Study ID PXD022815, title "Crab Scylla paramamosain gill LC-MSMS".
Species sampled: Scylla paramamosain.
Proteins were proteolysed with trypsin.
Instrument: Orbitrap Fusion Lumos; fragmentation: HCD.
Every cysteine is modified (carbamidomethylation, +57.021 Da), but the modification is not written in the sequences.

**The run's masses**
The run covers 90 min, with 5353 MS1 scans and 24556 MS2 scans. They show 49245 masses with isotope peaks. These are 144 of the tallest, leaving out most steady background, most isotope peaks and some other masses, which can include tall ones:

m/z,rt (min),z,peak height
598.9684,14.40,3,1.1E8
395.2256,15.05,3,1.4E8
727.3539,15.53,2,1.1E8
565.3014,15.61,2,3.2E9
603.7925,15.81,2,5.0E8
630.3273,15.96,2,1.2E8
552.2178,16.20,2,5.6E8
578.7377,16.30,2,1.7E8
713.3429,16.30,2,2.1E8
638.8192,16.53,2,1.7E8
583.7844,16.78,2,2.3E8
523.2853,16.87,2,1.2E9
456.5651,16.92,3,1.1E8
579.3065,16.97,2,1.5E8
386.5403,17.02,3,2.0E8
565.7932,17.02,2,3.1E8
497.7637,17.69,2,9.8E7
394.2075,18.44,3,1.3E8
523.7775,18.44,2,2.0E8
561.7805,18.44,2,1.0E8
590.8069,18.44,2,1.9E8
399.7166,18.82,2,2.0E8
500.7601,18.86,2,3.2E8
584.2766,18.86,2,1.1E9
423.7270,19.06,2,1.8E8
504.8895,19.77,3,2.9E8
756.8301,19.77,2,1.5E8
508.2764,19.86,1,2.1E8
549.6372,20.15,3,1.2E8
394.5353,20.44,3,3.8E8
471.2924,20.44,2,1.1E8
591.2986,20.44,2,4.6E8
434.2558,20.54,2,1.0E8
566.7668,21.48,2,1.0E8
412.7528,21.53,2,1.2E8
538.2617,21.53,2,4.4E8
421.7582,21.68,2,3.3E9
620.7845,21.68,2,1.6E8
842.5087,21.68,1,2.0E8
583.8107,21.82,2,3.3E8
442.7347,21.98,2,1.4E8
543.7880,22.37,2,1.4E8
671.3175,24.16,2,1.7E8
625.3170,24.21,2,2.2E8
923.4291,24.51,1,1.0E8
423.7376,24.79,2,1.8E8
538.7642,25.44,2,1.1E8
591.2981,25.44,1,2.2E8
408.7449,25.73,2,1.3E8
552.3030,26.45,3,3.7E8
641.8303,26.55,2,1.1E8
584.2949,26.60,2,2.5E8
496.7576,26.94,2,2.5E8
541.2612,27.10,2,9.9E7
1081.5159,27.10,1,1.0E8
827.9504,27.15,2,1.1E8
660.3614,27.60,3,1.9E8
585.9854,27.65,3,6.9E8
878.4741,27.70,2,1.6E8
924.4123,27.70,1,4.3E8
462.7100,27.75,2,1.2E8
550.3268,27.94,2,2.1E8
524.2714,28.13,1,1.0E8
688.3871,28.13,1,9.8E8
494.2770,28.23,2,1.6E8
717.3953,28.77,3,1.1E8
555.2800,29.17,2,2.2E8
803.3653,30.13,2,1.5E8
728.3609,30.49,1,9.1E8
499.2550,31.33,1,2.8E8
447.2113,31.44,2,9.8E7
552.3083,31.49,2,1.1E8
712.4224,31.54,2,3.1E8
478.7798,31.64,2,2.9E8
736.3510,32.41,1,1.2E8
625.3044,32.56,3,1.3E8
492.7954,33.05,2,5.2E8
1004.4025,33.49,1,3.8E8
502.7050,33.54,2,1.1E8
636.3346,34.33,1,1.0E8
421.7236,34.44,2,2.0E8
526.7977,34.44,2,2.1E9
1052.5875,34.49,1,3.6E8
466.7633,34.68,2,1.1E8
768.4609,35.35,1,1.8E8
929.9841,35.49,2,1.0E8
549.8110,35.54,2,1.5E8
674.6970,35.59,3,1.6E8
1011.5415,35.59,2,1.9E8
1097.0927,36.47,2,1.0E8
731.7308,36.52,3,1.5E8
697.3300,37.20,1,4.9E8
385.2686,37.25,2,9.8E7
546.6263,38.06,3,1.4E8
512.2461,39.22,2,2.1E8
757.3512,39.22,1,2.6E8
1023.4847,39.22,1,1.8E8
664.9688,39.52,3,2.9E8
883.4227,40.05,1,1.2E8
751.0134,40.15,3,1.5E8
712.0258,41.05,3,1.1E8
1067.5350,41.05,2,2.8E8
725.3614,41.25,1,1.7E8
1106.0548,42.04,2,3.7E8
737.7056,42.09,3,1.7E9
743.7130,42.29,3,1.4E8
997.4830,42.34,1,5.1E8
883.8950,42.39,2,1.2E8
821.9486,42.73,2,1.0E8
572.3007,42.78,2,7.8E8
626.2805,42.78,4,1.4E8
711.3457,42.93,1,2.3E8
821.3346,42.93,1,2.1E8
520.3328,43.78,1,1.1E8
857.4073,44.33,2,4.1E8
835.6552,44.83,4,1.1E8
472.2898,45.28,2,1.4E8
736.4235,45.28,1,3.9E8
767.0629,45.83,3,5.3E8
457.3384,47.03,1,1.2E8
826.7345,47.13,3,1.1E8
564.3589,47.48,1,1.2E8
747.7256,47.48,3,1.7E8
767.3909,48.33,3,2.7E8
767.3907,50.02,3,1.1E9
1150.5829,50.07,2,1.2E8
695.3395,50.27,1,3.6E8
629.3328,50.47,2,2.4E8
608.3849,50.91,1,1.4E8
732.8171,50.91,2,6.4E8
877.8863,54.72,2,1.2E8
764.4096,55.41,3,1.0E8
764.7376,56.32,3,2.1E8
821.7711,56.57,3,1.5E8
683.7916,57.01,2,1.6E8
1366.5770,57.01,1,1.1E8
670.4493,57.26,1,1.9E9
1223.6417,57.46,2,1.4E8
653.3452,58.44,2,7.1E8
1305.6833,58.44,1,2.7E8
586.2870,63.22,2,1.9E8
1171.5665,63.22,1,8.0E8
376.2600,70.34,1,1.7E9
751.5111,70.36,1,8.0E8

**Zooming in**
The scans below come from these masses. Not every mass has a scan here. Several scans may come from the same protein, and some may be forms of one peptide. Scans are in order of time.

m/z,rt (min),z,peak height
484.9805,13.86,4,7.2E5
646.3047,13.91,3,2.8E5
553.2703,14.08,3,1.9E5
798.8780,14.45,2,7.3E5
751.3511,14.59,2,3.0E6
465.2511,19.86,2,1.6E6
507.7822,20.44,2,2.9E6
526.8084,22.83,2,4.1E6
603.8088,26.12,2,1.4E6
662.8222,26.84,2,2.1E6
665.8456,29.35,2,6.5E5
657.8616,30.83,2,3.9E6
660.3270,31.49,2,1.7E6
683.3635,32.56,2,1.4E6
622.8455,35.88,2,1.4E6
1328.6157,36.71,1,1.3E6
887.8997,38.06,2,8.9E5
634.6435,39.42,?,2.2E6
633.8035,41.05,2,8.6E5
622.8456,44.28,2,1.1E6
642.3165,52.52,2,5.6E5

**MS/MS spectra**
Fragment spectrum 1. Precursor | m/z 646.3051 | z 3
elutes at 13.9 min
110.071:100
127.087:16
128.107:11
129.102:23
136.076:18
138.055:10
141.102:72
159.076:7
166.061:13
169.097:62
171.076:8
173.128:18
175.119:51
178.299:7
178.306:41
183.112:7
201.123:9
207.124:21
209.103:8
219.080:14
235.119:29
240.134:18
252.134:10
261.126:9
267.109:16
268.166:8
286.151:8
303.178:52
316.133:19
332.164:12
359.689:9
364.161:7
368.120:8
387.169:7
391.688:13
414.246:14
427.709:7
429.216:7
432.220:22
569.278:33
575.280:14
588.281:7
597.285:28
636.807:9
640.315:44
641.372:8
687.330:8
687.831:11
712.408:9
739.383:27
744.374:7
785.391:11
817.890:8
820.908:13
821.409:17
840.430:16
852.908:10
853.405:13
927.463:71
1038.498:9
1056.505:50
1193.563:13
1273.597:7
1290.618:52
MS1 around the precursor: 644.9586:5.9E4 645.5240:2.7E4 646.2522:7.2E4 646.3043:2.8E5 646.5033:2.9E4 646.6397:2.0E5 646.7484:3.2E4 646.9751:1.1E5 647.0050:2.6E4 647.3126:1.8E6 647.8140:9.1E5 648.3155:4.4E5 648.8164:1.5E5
Explained peaks: {"Imm-H": 110.071, "a2": 141.102, "b2": 169.097, "internal TV-28": 173.128, "y1": 175.119, "internal TV-18": 183.112, "internal TV": 201.123, "internal PH-28": 207.124, "internal AH": 209.103, "internal AM[Oxidation]": 219.080, "internal PH": 235.119, "b3": 240.134, "internal M[Oxidation]L": 261.126, "internal HE": 267.109, "y2-17": 286.151, "y2": 303.178, "internal PAM[Oxidation]": 316.133, "internal AM[Oxidation]L": 332.164, "internal PHE": 364.161, "b4": 387.169, "internal PAM[Oxidation]L": 429.216, "y3": 432.220, "y4": 569.278, "y10-18^2": 588.281, "y10^2": 597.285, "y11-18^2": 636.807, "y5": 640.315, "y6": 739.383, "y7": 840.430, "y8": 927.463, "y9-18": 1038.498, "y9": 1056.505, "y10": 1193.563, "y11-17": 1273.597, "y11": 1290.618}
Sequence: APAM[Oxidation]LM[Oxidation]PHESTVAHEQR (99%)
Protein: Cytosolic purine 5'-nucleotidase (O3P69_000927, A0AAW0UV08)

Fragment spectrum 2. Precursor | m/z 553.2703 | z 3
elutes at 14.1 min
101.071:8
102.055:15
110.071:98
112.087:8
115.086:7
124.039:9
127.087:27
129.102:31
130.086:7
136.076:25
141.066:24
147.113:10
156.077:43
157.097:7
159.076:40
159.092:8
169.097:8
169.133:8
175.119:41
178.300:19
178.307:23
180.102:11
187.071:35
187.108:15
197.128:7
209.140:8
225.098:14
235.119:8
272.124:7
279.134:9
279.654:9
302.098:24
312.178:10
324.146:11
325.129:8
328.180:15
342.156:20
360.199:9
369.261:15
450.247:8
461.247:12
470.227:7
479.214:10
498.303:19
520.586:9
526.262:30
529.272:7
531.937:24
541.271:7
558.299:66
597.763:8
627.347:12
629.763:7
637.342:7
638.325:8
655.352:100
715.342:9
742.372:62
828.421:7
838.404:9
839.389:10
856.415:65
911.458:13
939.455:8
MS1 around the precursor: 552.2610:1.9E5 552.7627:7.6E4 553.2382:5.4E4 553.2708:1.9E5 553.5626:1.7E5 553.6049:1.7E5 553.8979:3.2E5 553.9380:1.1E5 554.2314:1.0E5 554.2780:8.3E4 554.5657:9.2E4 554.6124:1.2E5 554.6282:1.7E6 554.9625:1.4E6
Explained peaks: {"Imm-Q": 101.071, "Imm-E": 102.055, "Imm-R-17": 112.087, "b2-17^2": 127.087, "internal TG-18": 141.066, "internal TG": 159.076, "y1": 175.119, "y5^2": 279.654, "y6^2": 328.180, "y3": 360.199, "b3": 369.261, "y4": 461.247, "b4": 498.303, "precursor-64^3": 531.937, "y5-17": 541.271, "y5": 558.299, "b5": 627.347, "y6-18": 637.342, "y6-17": 638.325, "y6": 655.352, "b6": 742.372, "a7": 828.421, "b7-18": 838.404, "b7-17": 839.389, "b7": 856.415, "b8-64": 939.455}
Sequence: RIVEEDNM[Oxidation]PPTGQR (99%)
Protein: RNA helicase (O3P69_019169, A0AAW0SWR5)

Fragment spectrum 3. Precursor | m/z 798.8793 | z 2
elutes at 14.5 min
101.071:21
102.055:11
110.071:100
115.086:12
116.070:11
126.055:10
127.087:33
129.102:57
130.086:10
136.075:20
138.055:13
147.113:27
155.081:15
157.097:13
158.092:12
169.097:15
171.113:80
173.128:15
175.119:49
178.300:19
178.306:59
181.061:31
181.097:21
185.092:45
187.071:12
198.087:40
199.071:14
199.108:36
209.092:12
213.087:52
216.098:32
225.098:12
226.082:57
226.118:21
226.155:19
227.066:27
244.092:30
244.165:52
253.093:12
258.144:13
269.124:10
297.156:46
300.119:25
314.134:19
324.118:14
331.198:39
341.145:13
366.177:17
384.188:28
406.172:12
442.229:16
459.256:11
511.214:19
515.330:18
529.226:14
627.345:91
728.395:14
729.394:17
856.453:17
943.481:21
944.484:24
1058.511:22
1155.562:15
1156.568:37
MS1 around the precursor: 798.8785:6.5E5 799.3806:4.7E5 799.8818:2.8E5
Explained peaks: {"a1": 101.071, "y1-18": 129.102, "y1-17": 130.086, "y1": 147.113, "a2": 216.098, "b2-18": 226.082, "y2-18": 226.155, "b2-17": 227.066, "b2": 244.092, "y2": 244.165, "internal PAQ": 297.156, "internal PDS": 300.119, "internal DPT": 314.134, "b3-17": 324.118, "y3": 331.198, "b3": 341.145, "internal PAQS": 384.188, "y4-17": 442.229, "y4": 459.256, "internal PDSGAT": 529.226, "y6": 627.345, "y7": 728.395, "y9": 856.453, "y10": 943.481, "y10 M+1": 944.484, "y11": 1058.511, "y12": 1155.562}
Sequence: QDPTPDSGATPAQSPK (99%)
Protein: Mucin TcMUCII (O3P69_001607, A0AAW0UYZ0)

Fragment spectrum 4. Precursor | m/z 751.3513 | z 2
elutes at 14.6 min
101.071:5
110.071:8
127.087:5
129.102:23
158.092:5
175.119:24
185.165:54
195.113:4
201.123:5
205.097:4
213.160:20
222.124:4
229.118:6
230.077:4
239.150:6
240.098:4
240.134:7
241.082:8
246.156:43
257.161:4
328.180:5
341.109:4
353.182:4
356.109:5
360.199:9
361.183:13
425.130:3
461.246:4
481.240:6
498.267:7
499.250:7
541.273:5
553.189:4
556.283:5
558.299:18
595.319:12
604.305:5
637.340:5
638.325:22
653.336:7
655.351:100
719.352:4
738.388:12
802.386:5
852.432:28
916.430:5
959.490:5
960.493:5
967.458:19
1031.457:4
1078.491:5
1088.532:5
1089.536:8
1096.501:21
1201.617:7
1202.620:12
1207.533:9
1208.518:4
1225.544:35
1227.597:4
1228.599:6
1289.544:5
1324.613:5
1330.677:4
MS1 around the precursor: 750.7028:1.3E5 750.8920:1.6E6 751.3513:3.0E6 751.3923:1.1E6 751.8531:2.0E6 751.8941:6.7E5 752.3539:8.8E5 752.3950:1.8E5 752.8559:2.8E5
Relative to scan 2, the neutral mass is about 156.10 Da lighter. Recurring here: that scan's y1, y3, y4, y5, y6 and y6^2. Shifted by that mass: that scan's b3 to 213.160 (b2 here).
Explained peaks: {"Imm-Q": 101.071, "y1-17": 158.092, "y1": 175.119, "a2": 185.165, "internal PP": 195.113, "internal VE-28": 201.123, "b2": 213.160, "internal VE": 229.118, "internal DN": 230.077, "y6^2": 328.180, "internal PPTG": 353.182, "y3": 360.199, "y4": 461.246, "internal PPTGQ": 481.240, "y5-17": 541.273, "y5": 558.299, "y6-18": 637.340, "y6-17": 638.325, "y6": 655.351, "precursor-64^2": 719.352, "y7-64": 738.388, "y7": 802.386, "y8-64": 852.432, "y8": 916.430, "y9-64": 967.458, "y9": 1031.457, "y10-64": 1096.501, "y11-64": 1225.544, "y11": 1289.544, "y12-64": 1324.613}
Sequence: IVEEDNM[Oxidation]PPTGQR (99%)
Protein: RNA helicase (O3P69_019169, A0AAW0SWR5)

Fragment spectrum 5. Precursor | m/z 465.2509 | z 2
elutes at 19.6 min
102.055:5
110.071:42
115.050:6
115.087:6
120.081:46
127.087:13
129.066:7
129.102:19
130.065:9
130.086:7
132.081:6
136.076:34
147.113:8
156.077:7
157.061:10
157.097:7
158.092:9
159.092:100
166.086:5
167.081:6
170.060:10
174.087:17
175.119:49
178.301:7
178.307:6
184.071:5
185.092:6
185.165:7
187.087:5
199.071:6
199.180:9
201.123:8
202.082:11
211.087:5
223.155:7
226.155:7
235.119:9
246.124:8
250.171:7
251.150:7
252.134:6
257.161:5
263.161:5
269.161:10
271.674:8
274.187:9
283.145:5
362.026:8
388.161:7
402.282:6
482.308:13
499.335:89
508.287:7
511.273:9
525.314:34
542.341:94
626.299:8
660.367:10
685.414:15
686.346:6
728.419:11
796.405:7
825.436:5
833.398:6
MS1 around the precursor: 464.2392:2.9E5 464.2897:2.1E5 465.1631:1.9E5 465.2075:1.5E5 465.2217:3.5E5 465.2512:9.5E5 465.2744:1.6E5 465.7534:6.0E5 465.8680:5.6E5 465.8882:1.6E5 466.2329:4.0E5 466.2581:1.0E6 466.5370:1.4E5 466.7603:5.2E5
Explained peaks: {"y1-17": 158.092, "Imm-W": 159.092, "a2": 174.087, "y1": 175.119, "b2-18": 184.071, "b2": 202.082, "y2-17": 257.161, "y4-17^2": 263.161, "y4^2": 271.674, "y2": 274.187, "b3": 388.161, "y4-17": 525.314, "y4": 542.341, "y5": 728.419}
Sequence: NSWPK[Carbamyl]VR (75%)
Protein: Large ribosomal subunit protein uL2 (O3P69_019233, A0AAW0SVU7), if the peptide is right

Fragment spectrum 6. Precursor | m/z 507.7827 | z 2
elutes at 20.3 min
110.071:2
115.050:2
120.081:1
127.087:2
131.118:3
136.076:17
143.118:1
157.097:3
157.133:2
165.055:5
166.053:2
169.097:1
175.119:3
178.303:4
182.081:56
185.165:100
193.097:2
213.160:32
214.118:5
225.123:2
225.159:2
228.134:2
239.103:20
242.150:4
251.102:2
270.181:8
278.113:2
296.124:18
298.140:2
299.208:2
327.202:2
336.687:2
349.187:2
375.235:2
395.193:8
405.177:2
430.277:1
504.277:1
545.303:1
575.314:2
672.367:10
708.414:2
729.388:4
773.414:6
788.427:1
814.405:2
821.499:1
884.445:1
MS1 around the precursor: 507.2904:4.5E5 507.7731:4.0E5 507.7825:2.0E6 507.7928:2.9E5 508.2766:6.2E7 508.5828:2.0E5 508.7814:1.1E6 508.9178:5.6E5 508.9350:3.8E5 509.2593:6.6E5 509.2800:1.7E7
Explained peaks: {"y1": 175.119, "b2-17": 225.123, "b2": 242.150, "y6^2": 336.687, "y3": 375.235, "y4": 504.277, "y5": 575.314, "y6": 672.367, "y7": 773.414, "y8-17": 884.445}
Sequence: LQTPAELSR (90%)
Protein: Serine proteinase-like protein (O3P69_010878, D6N3A2)

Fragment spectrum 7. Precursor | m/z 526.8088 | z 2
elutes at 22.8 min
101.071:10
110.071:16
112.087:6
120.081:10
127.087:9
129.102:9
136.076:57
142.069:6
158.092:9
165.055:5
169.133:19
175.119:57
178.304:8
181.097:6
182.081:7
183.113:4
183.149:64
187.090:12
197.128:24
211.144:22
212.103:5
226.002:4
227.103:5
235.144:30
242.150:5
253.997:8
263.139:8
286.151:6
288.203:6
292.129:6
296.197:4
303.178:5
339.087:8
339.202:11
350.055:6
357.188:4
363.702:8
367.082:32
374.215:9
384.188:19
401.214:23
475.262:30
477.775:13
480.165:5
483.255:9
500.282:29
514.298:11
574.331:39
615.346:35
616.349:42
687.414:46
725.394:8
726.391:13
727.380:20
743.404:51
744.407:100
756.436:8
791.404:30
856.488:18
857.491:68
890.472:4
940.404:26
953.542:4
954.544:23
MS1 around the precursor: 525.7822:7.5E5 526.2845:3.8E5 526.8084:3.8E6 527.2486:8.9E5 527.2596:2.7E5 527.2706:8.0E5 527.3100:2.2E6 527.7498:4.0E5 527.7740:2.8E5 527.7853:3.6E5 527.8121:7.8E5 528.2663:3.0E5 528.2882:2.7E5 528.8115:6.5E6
Explained peaks: {"Imm-Q": 101.071, "Imm-R-17": 112.087, "y1-17": 158.092, "a2": 169.133, "y1": 175.119, "b2": 197.128, "y2-18": 286.151, "internal PIQ": 339.202, "y3-17": 384.188, "y3": 401.214, "y4": 514.298, "y5": 615.346, "y6-18": 725.394, "y6": 743.404, "y7": 856.488, "y8": 953.542}
Sequence: VPIQTLPER (99%)
Protein: Uncharacterized protein (O3P69_007563, A0AAW0UYQ3)

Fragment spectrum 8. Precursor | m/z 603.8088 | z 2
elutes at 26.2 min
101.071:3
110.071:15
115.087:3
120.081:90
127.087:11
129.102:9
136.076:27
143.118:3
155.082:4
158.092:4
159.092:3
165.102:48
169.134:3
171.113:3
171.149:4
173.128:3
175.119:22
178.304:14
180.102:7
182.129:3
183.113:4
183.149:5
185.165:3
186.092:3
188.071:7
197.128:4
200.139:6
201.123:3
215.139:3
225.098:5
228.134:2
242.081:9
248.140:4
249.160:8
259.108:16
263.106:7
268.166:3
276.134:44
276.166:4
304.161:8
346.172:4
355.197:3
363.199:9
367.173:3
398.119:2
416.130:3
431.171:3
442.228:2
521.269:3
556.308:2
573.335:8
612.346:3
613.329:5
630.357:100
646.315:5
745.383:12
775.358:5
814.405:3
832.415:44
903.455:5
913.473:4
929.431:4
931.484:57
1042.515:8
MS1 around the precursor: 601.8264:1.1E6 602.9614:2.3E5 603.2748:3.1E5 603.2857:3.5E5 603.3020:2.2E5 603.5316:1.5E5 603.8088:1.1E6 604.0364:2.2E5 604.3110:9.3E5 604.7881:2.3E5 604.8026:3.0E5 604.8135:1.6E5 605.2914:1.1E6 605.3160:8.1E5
Explained peaks: {"Imm-Q": 101.071, "Imm-F": 120.081, "internal GP-28": 127.087, "internal GP": 155.082, "y1-17": 158.092, "internal IS-28": 173.128, "y1": 175.119, "internal IS-18": 183.113, "internal QV-28": 200.139, "internal IS": 201.123, "internal QV": 228.134, "a2": 248.140, "b2-17": 259.108, "internal GPI": 268.166, "b2": 276.134, "y2": 276.166, "y3-17": 346.172, "internal GPIS": 355.197, "y3": 363.199, "y10-18^2": 521.269, "y5-17": 556.308, "y5": 573.335, "y6-18": 612.346, "y6-17": 613.329, "y6": 630.357, "y7": 745.383, "y8-18": 814.405, "y8": 832.415, "y9-18": 913.473, "y9": 931.484, "y10-17": 1042.515}
Sequence: FQVSDGPISTR (99%)
Protein: Cytosolic purine 5'-nucleotidase (O3P69_000927, A0AAW0UV08)

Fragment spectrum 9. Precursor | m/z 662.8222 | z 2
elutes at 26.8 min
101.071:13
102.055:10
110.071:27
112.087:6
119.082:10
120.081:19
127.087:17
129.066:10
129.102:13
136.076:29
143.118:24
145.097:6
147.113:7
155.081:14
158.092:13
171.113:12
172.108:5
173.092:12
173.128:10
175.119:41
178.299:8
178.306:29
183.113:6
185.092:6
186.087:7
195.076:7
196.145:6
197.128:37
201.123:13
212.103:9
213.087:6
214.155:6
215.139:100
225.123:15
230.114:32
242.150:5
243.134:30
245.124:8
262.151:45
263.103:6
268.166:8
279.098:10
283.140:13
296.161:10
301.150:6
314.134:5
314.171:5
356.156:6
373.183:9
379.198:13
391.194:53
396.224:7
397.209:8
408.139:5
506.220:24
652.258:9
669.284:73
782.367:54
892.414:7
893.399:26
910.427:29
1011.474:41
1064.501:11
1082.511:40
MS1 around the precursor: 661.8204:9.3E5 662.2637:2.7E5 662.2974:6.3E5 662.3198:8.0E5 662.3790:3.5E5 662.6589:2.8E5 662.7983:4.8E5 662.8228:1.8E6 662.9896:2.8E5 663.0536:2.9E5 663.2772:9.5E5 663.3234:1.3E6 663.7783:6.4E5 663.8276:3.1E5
Explained peaks: {"Imm-Q": 101.071, "a1": 102.055, "Imm-R-17": 112.087, "Imm-Y": 136.076, "internal AT-28": 145.097, "internal AT-18": 155.081, "y1-17": 158.092, "internal AT": 173.092, "y1": 175.119, "internal TQ-18": 212.103, "internal QI-28": 214.155, "a2": 215.139, "b2-18": 225.123, "internal TQ": 230.114, "internal QI": 242.150, "b2": 243.134, "y2-17": 245.124, "y2": 262.151, "internal YD": 279.098, "internal ATQ-18": 283.140, "b3-18": 296.161, "internal ATQ": 301.150, "b3": 314.171, "y3-18": 373.183, "y3": 391.194, "b4-18": 397.209, "internal YDE": 408.139, "y4": 506.220, "y5-17": 652.258, "y5": 669.284, "y6": 782.367, "y7-18": 892.414, "y7-17": 893.399, "y7": 910.427, "y8": 1011.474, "y9-18": 1064.501, "y9": 1082.511}
Sequence: ELATQIYDESR (99%)
Protein: RNA helicase (O3P69_019169, A0AAW0SWR5)

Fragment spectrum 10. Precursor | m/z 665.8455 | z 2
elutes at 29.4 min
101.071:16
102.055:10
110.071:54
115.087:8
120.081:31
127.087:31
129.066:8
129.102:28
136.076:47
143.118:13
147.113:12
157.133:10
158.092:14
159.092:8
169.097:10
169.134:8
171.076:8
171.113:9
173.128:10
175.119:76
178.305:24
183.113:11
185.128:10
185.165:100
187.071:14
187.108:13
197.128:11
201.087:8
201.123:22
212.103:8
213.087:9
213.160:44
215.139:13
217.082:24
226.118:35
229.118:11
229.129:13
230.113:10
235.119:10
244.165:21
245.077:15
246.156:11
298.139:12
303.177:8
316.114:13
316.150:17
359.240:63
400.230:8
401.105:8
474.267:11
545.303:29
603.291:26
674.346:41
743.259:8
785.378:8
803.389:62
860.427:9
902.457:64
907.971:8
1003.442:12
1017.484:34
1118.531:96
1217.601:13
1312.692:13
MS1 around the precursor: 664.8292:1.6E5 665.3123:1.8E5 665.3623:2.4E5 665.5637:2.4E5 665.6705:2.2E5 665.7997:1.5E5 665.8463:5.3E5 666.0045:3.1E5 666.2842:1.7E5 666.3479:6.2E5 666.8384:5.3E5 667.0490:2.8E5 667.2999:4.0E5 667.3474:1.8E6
Explained peaks: {"Imm-E": 102.055, "internal LA-28": 157.133, "y1-17": 158.092, "internal VT-28": 173.128, "y1": 175.119, "internal VT-18": 183.113, "internal LA": 185.128, "a2": 185.165, "internal AD": 187.071, "internal EA": 201.087, "internal VT": 201.123, "b2": 213.160, "internal TD": 217.082, "internal VE": 229.118, "y2-17": 229.129, "y2": 246.156, "internal VTD-18": 298.139, "internal EAD": 316.114, "internal VTD": 316.150, "y3": 359.240, "y4": 474.267, "y5": 545.303, "y6": 674.346, "y7-18": 785.378, "y7": 803.389, "y8": 902.457, "y9": 1017.484, "y10": 1118.531, "y11": 1217.601}
Sequence: IVTDVEEADLAR (99%)
Protein: Uncharacterized protein (O3P69_012161, A0AAW0TF42)

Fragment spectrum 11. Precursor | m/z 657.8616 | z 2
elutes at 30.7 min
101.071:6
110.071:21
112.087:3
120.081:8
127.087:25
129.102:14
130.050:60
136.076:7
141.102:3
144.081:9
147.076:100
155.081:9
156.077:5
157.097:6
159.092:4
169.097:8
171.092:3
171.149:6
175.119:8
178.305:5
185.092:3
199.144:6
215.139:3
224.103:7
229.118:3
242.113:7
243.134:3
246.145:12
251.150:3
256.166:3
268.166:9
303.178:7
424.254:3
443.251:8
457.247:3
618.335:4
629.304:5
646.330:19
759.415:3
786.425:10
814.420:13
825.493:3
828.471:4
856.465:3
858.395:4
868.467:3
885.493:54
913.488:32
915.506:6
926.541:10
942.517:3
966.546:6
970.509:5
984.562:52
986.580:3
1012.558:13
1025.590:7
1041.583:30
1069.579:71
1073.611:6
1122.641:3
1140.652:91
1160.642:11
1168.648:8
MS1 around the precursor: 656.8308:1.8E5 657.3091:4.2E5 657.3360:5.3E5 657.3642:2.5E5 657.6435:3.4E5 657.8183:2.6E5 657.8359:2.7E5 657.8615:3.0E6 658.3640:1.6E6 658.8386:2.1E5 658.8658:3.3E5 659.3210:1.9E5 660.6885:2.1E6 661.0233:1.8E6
Explained peaks: {"Imm-Q": 101.071, "Imm-R-17": 112.087, "Imm-F": 120.081, "a2": 127.087, "internal VG-28": 129.102, "y1-17": 130.050, "internal PA-28": 141.102, "y1": 147.076, "b2": 155.081, "internal VG": 157.097, "internal PA": 169.097, "internal VV-28": 171.149, "internal PS": 185.092, "internal VV": 199.144, "b3-18": 224.103, "y2-17": 229.118, "b3": 242.113, "y2": 246.145, "internal VVG": 256.166, "internal PAV": 268.166, "internal PAVVG": 424.254, "b9^2": 457.247, "a6": 618.335, "b6-17": 629.304, "b6": 646.330, "a8": 786.425, "b8": 814.420, "y8": 825.493, "a9": 885.493, "b9": 913.488, "y9": 926.541, "a10": 984.562, "b10": 1012.558, "a11": 1041.583, "b11": 1069.579, "y10": 1073.611, "a12": 1140.652, "y11": 1160.642, "b12": 1168.648}
Sequence: GPSFTRPAVVGVQ (99%)
Protein: Uncharacterized protein (O3P69_007563, A0AAW0UYQ3)

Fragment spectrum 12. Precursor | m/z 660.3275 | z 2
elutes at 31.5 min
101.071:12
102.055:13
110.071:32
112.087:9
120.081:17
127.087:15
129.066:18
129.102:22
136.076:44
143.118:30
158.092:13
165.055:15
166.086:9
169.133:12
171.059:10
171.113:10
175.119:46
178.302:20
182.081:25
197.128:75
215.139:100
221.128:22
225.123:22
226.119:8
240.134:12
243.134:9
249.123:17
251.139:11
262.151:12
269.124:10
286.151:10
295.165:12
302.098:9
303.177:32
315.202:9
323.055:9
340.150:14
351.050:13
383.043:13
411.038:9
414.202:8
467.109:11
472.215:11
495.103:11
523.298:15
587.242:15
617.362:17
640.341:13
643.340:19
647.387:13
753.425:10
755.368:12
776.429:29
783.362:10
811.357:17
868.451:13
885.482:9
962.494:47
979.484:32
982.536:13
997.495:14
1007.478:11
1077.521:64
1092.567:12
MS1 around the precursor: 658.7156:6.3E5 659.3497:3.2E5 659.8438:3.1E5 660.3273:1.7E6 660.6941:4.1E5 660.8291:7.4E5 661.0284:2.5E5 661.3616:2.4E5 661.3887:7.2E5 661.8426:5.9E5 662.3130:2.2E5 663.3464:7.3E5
Explained peaks: {"a1": 102.055, "Imm-R-17": 112.087, "Imm-Y": 136.076, "y1": 182.081, "a2": 215.139, "b2-18": 225.123, "b2": 243.134, "y2": 295.165, "internal DGE": 302.098, "b3-18": 340.150, "internal GEER": 472.215, "y5": 647.387, "y6": 776.429, "b7-18": 811.357, "y8": 962.494, "b9-18": 1007.478, "y9": 1077.521}
Sequence: EIDGEERPVLY (99%)
Protein: Translationally-controlled tumor protein homolog (O3P69_006725, A0AAW0U1H2)

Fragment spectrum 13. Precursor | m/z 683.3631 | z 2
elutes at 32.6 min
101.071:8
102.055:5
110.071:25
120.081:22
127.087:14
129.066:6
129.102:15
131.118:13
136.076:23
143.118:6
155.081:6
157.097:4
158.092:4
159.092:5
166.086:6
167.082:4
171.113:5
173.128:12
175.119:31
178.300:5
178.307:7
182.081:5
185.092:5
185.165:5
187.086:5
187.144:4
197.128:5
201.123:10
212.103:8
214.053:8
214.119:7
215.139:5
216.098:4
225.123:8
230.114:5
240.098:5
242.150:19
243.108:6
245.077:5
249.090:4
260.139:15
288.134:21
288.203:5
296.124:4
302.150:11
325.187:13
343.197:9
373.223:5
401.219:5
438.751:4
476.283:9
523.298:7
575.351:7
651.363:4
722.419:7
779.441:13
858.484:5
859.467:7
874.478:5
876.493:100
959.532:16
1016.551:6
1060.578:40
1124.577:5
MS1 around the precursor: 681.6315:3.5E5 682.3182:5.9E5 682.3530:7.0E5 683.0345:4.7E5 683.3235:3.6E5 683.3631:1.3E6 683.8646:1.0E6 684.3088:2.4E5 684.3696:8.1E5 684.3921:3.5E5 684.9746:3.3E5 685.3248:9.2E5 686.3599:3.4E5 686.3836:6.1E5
Explained peaks: {"Imm-Q": 101.071, "Imm-F": 120.081, "internal PG-28": 127.087, "internal PG": 155.081, "y1-17": 158.092, "y1": 175.119, "internal TL-28": 187.144, "internal TL-18": 197.128, "internal QT-18": 212.103, "internal TL": 215.139, "b2-17": 225.123, "internal QT": 230.114, "b2": 242.150, "internal TM[Oxidation]": 249.090, "y2": 288.203, "internal PGF": 302.150, "b3-18": 325.187, "b3": 343.197, "internal PGFV": 401.219, "y8^2": 438.751, "y4": 476.283, "y5": 575.351, "precursor-64^2": 651.363, "y6": 722.419, "y7": 779.441, "y8-18": 858.484, "y8-17": 859.467, "y8": 876.493, "y9-64": 959.532, "y10-64": 1060.578, "y10": 1124.577}
Sequence: IQTM[Oxidation]PGFVSTLR (99%)
Protein: Phosphate carrier protein, mitochondrial (O3P69_008000, A0AAW0T008)

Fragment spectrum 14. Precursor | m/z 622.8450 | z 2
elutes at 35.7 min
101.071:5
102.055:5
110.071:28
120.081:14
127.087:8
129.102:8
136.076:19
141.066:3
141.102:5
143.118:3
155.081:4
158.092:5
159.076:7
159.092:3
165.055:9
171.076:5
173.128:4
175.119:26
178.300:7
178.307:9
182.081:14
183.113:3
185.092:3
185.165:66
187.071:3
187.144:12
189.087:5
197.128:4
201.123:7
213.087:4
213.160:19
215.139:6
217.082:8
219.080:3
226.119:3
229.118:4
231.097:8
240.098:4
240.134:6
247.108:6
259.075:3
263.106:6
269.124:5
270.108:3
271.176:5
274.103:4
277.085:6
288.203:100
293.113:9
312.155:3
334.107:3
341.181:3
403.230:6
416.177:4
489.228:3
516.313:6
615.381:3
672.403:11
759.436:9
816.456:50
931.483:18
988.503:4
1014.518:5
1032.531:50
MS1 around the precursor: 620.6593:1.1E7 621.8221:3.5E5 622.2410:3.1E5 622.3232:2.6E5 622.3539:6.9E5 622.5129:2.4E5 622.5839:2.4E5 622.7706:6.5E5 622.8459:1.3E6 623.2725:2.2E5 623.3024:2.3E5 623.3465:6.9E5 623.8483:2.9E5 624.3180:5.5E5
Explained peaks: {"y1-17": 158.092, "y1": 175.119, "a2": 185.165, "internal IT-28": 187.144, "internal TD-28": 189.087, "internal IT-18": 197.128, "internal ID-28": 201.123, "b2": 213.160, "internal IT": 215.139, "internal TD": 217.082, "internal ID": 229.118, "y2-17": 271.176, "internal TDG": 274.103, "y2": 288.203, "y3": 403.230, "y4": 516.313, "y5": 615.381, "y6": 672.403, "y7": 759.436, "y8": 816.456, "y9": 931.483, "y10-18": 1014.518, "y10": 1032.531}
Sequence: VITDGSGVIDIR (99%)
Protein: Serine proteinase-like protein (O3P69_010878, D6N3A2)

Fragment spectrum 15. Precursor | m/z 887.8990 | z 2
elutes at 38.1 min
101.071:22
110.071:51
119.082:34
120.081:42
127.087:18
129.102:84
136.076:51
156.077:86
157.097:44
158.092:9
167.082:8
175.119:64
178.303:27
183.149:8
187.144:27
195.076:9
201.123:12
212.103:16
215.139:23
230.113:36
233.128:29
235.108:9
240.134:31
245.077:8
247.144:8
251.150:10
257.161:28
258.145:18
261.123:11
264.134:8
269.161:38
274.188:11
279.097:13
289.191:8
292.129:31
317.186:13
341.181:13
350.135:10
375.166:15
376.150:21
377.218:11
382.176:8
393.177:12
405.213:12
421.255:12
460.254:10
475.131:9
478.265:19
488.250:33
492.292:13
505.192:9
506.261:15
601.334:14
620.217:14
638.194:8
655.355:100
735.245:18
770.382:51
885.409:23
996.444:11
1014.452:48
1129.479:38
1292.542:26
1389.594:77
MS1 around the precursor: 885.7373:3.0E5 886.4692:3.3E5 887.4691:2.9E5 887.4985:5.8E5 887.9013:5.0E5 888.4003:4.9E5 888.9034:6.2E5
Explained peaks: {"Imm-Q": 101.071, "Imm-F": 120.081, "a2": 129.102, "Imm-Y": 136.076, "b2": 157.097, "y1-17": 158.092, "y1": 175.119, "internal VT": 201.123, "internal TQ-18": 212.103, "internal TQ": 230.113, "internal PY-28": 233.128, "internal YA": 235.108, "b3-18": 240.134, "internal DE": 245.077, "internal FV": 247.144, "y2-17": 257.161, "b3": 258.145, "internal PY": 261.123, "y2": 274.188, "internal YD": 279.097, "internal DYA": 350.135, "internal PYD": 376.150, "internal YAF": 382.176, "y3": 421.255, "internal DEDD": 475.131, "y4": 492.292, "internal PYDE": 505.192, "internal PYDED": 620.217, "y5": 655.355, "internal PYDEDD": 735.245, "y6": 770.382, "y7": 885.409, "y8-18": 996.444, "y8": 1014.452, "y9": 1129.479, "y10": 1292.542, "y11": 1389.594}
Sequence: GVTQPYDEDDYAFVR (99%)
Protein: MOSC domain-containing protein (O3P69_015956, A0AAW0T996)

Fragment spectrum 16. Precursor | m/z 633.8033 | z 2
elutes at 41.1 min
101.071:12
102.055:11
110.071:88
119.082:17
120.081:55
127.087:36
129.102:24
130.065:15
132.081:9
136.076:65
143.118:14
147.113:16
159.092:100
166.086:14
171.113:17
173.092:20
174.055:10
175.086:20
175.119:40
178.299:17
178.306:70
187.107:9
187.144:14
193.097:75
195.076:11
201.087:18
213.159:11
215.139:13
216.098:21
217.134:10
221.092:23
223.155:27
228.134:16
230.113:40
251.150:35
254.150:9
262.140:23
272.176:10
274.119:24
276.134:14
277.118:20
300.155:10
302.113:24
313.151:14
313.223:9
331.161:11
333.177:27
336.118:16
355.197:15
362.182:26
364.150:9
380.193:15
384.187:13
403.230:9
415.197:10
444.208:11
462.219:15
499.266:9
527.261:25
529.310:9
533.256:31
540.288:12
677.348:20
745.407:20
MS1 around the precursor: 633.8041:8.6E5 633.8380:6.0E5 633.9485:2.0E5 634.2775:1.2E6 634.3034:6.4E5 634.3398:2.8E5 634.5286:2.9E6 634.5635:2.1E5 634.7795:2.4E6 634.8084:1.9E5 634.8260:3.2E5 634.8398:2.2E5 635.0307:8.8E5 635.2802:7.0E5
Explained peaks: {"Imm-E": 102.055, "y1-18": 129.102, "Imm-Y": 136.076, "y1": 147.113, "Imm-W": 159.092, "a2": 193.097, "b2": 221.092, "y2": 262.140, "internal VAE": 300.155, "y3": 333.177, "b3": 336.118, "internal DWI": 415.197, "y4-18": 444.208, "y4": 462.219, "y5": 533.256, "y7": 745.407}
Sequence: GYDWIVAEADK (99%)
Protein: Serine proteinase-like protein (O3P69_010878, D6N3A2)

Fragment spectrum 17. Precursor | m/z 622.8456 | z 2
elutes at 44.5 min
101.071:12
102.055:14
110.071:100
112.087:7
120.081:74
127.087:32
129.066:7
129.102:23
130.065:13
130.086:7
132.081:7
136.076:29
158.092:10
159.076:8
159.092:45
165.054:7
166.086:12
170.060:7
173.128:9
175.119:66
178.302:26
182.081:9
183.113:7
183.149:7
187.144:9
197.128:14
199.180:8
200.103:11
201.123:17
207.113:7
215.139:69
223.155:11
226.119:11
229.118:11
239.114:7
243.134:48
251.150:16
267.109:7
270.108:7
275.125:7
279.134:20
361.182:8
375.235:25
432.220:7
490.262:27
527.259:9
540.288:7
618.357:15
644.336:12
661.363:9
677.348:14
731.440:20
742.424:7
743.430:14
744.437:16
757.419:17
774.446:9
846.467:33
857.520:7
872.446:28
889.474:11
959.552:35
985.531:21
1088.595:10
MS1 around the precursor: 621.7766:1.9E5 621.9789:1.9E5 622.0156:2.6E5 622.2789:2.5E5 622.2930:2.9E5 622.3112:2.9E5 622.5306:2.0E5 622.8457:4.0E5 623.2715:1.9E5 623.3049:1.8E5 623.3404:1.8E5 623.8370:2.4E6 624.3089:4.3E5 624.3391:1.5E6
Explained peaks: {"Imm-E": 102.055, "Imm-R-17": 112.087, "y1-17": 158.092, "y1": 175.119, "a2": 215.139, "b2": 243.134, "y3": 375.235, "y4": 490.262, "y5-17": 644.336, "y5": 661.363, "y6-17": 757.419, "y6": 774.446, "y7-17": 872.446, "y7": 889.474, "y8-17": 985.531}
Sequence: LELDLK[Carbamyl]DVTR (75%); [Carbamyl]-LELDLKDVTR (10%)
Protein: MOSC domain-containing protein (O3P69_015956, A0AAW0T996)

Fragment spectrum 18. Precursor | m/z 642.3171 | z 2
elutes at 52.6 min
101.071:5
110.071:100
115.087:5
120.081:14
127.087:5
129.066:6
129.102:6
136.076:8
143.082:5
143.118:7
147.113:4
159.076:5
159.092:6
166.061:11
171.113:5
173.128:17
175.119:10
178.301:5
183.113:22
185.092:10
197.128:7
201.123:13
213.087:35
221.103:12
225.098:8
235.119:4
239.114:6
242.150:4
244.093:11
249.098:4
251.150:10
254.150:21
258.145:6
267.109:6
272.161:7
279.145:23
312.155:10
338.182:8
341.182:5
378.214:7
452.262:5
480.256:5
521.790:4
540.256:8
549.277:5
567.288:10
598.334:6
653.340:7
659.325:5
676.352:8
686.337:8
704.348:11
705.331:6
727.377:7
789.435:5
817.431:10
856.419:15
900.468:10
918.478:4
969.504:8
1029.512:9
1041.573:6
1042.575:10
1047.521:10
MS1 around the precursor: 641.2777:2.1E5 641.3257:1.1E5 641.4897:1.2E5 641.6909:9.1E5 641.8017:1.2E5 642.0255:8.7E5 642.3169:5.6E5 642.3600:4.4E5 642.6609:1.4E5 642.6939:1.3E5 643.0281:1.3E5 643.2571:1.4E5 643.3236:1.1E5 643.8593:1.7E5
Explained peaks: {"a2": 101.071, "Imm-F": 120.081, "b2": 129.066, "Imm-Y": 136.076, "y1": 175.119, "b3": 244.093, "y2": 338.182, "y4": 598.334, "y5": 727.377, "y6": 856.419, "y7": 969.504}
Sequence: GADALEEFLYR (99%)
Protein: RNA helicase (O3P69_019169, A0AAW0SWR5)

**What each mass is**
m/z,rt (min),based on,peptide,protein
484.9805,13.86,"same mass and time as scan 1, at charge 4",APAM[Oxidation]LM[Oxidation]PHESTVAHEQR,Cytosolic purine 5'-nucleotidase (A0AAW0UV08)
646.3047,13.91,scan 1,APAM[Oxidation]LM[Oxidation]PHESTVAHEQR,Cytosolic purine 5'-nucleotidase (A0AAW0UV08)
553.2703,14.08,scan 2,RIVEEDNM[Oxidation]PPTGQR,RNA helicase (A0AAW0SWR5)
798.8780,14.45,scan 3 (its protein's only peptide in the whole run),QDPTPDSGATPAQSPK,Mucin TcMUCII (A0AAW0UYZ0) (rests on one peptide)
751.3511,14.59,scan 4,IVEEDNM[Oxidation]PPTGQR,RNA helicase (A0AAW0SWR5)
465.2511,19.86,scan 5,NSWPK[Carbamyl]VR (uncertain),"Large ribosomal subunit protein uL2 (A0AAW0SVU7), if the peptide is right"
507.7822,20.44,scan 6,LQTPAELSR,Serine proteinase-like protein (D6N3A2)
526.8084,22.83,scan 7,VPIQTLPER,Uncharacterized protein (A0AAW0UYQ3)
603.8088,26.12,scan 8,FQVSDGPISTR,Cytosolic purine 5'-nucleotidase (A0AAW0UV08)
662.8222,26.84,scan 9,ELATQIYDESR,RNA helicase (A0AAW0SWR5)
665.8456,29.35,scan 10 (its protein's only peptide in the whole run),IVTDVEEADLAR,Uncharacterized protein (A0AAW0TF42) (rests on one peptide)
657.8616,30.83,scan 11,GPSFTRPAVVGVQ,Uncharacterized protein (A0AAW0UYQ3)
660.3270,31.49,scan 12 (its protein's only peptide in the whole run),EIDGEERPVLY,Translationally-controlled tumor protein homolog (A0AAW0U1H2) (rests on one peptide)
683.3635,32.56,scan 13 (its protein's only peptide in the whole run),IQTM[Oxidation]PGFVSTLR,"Phosphate carrier protein, mitochondrial (A0AAW0T008) (rests on one peptide)"
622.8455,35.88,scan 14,VITDGSGVIDIR,Serine proteinase-like protein (D6N3A2)
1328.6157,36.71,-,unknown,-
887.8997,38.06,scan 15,GVTQPYDEDDYAFVR,MOSC domain-containing protein (A0AAW0T996)
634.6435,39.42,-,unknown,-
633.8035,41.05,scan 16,GYDWIVAEADK,Serine proteinase-like protein (D6N3A2)
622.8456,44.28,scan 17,LELDLK[Carbamyl]DVTR (site uncertain),MOSC domain-containing protein (A0AAW0T996)
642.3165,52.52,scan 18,GADALEEFLYR,RNA helicase (A0AAW0SWR5)

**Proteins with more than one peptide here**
- Scans 1 and 8: 2 peptides of Cytosolic purine 5'-nucleotidase (O3P69_000927, A0AAW0UV08). These scans cover residues 484-511 of its 569 residues.
- Scans 2, 4, 9 and 18: 4 peptides of RNA helicase (O3P69_019169, A0AAW0SWR5). These scans cover residues 337-347, 423-436 and 522-532 of its 742 residues.
- Scans 6, 14 and 16: 3 peptides of Serine proteinase-like protein (O3P69_010878, D6N3A2). These scans cover residues 48-59, 209-217 and 346-356 of its 369 residues.
- Scans 7 and 11: 2 peptides of Uncharacterized protein (O3P69_007563, A0AAW0UYQ3). These scans cover residues 21-29 and 37-49 of its 132 residues.
- Scans 15 and 17: 2 peptides of MOSC domain-containing protein (O3P69_015956, A0AAW0T996). These scans cover residues 167-176 and 287-301 of its 392 residues.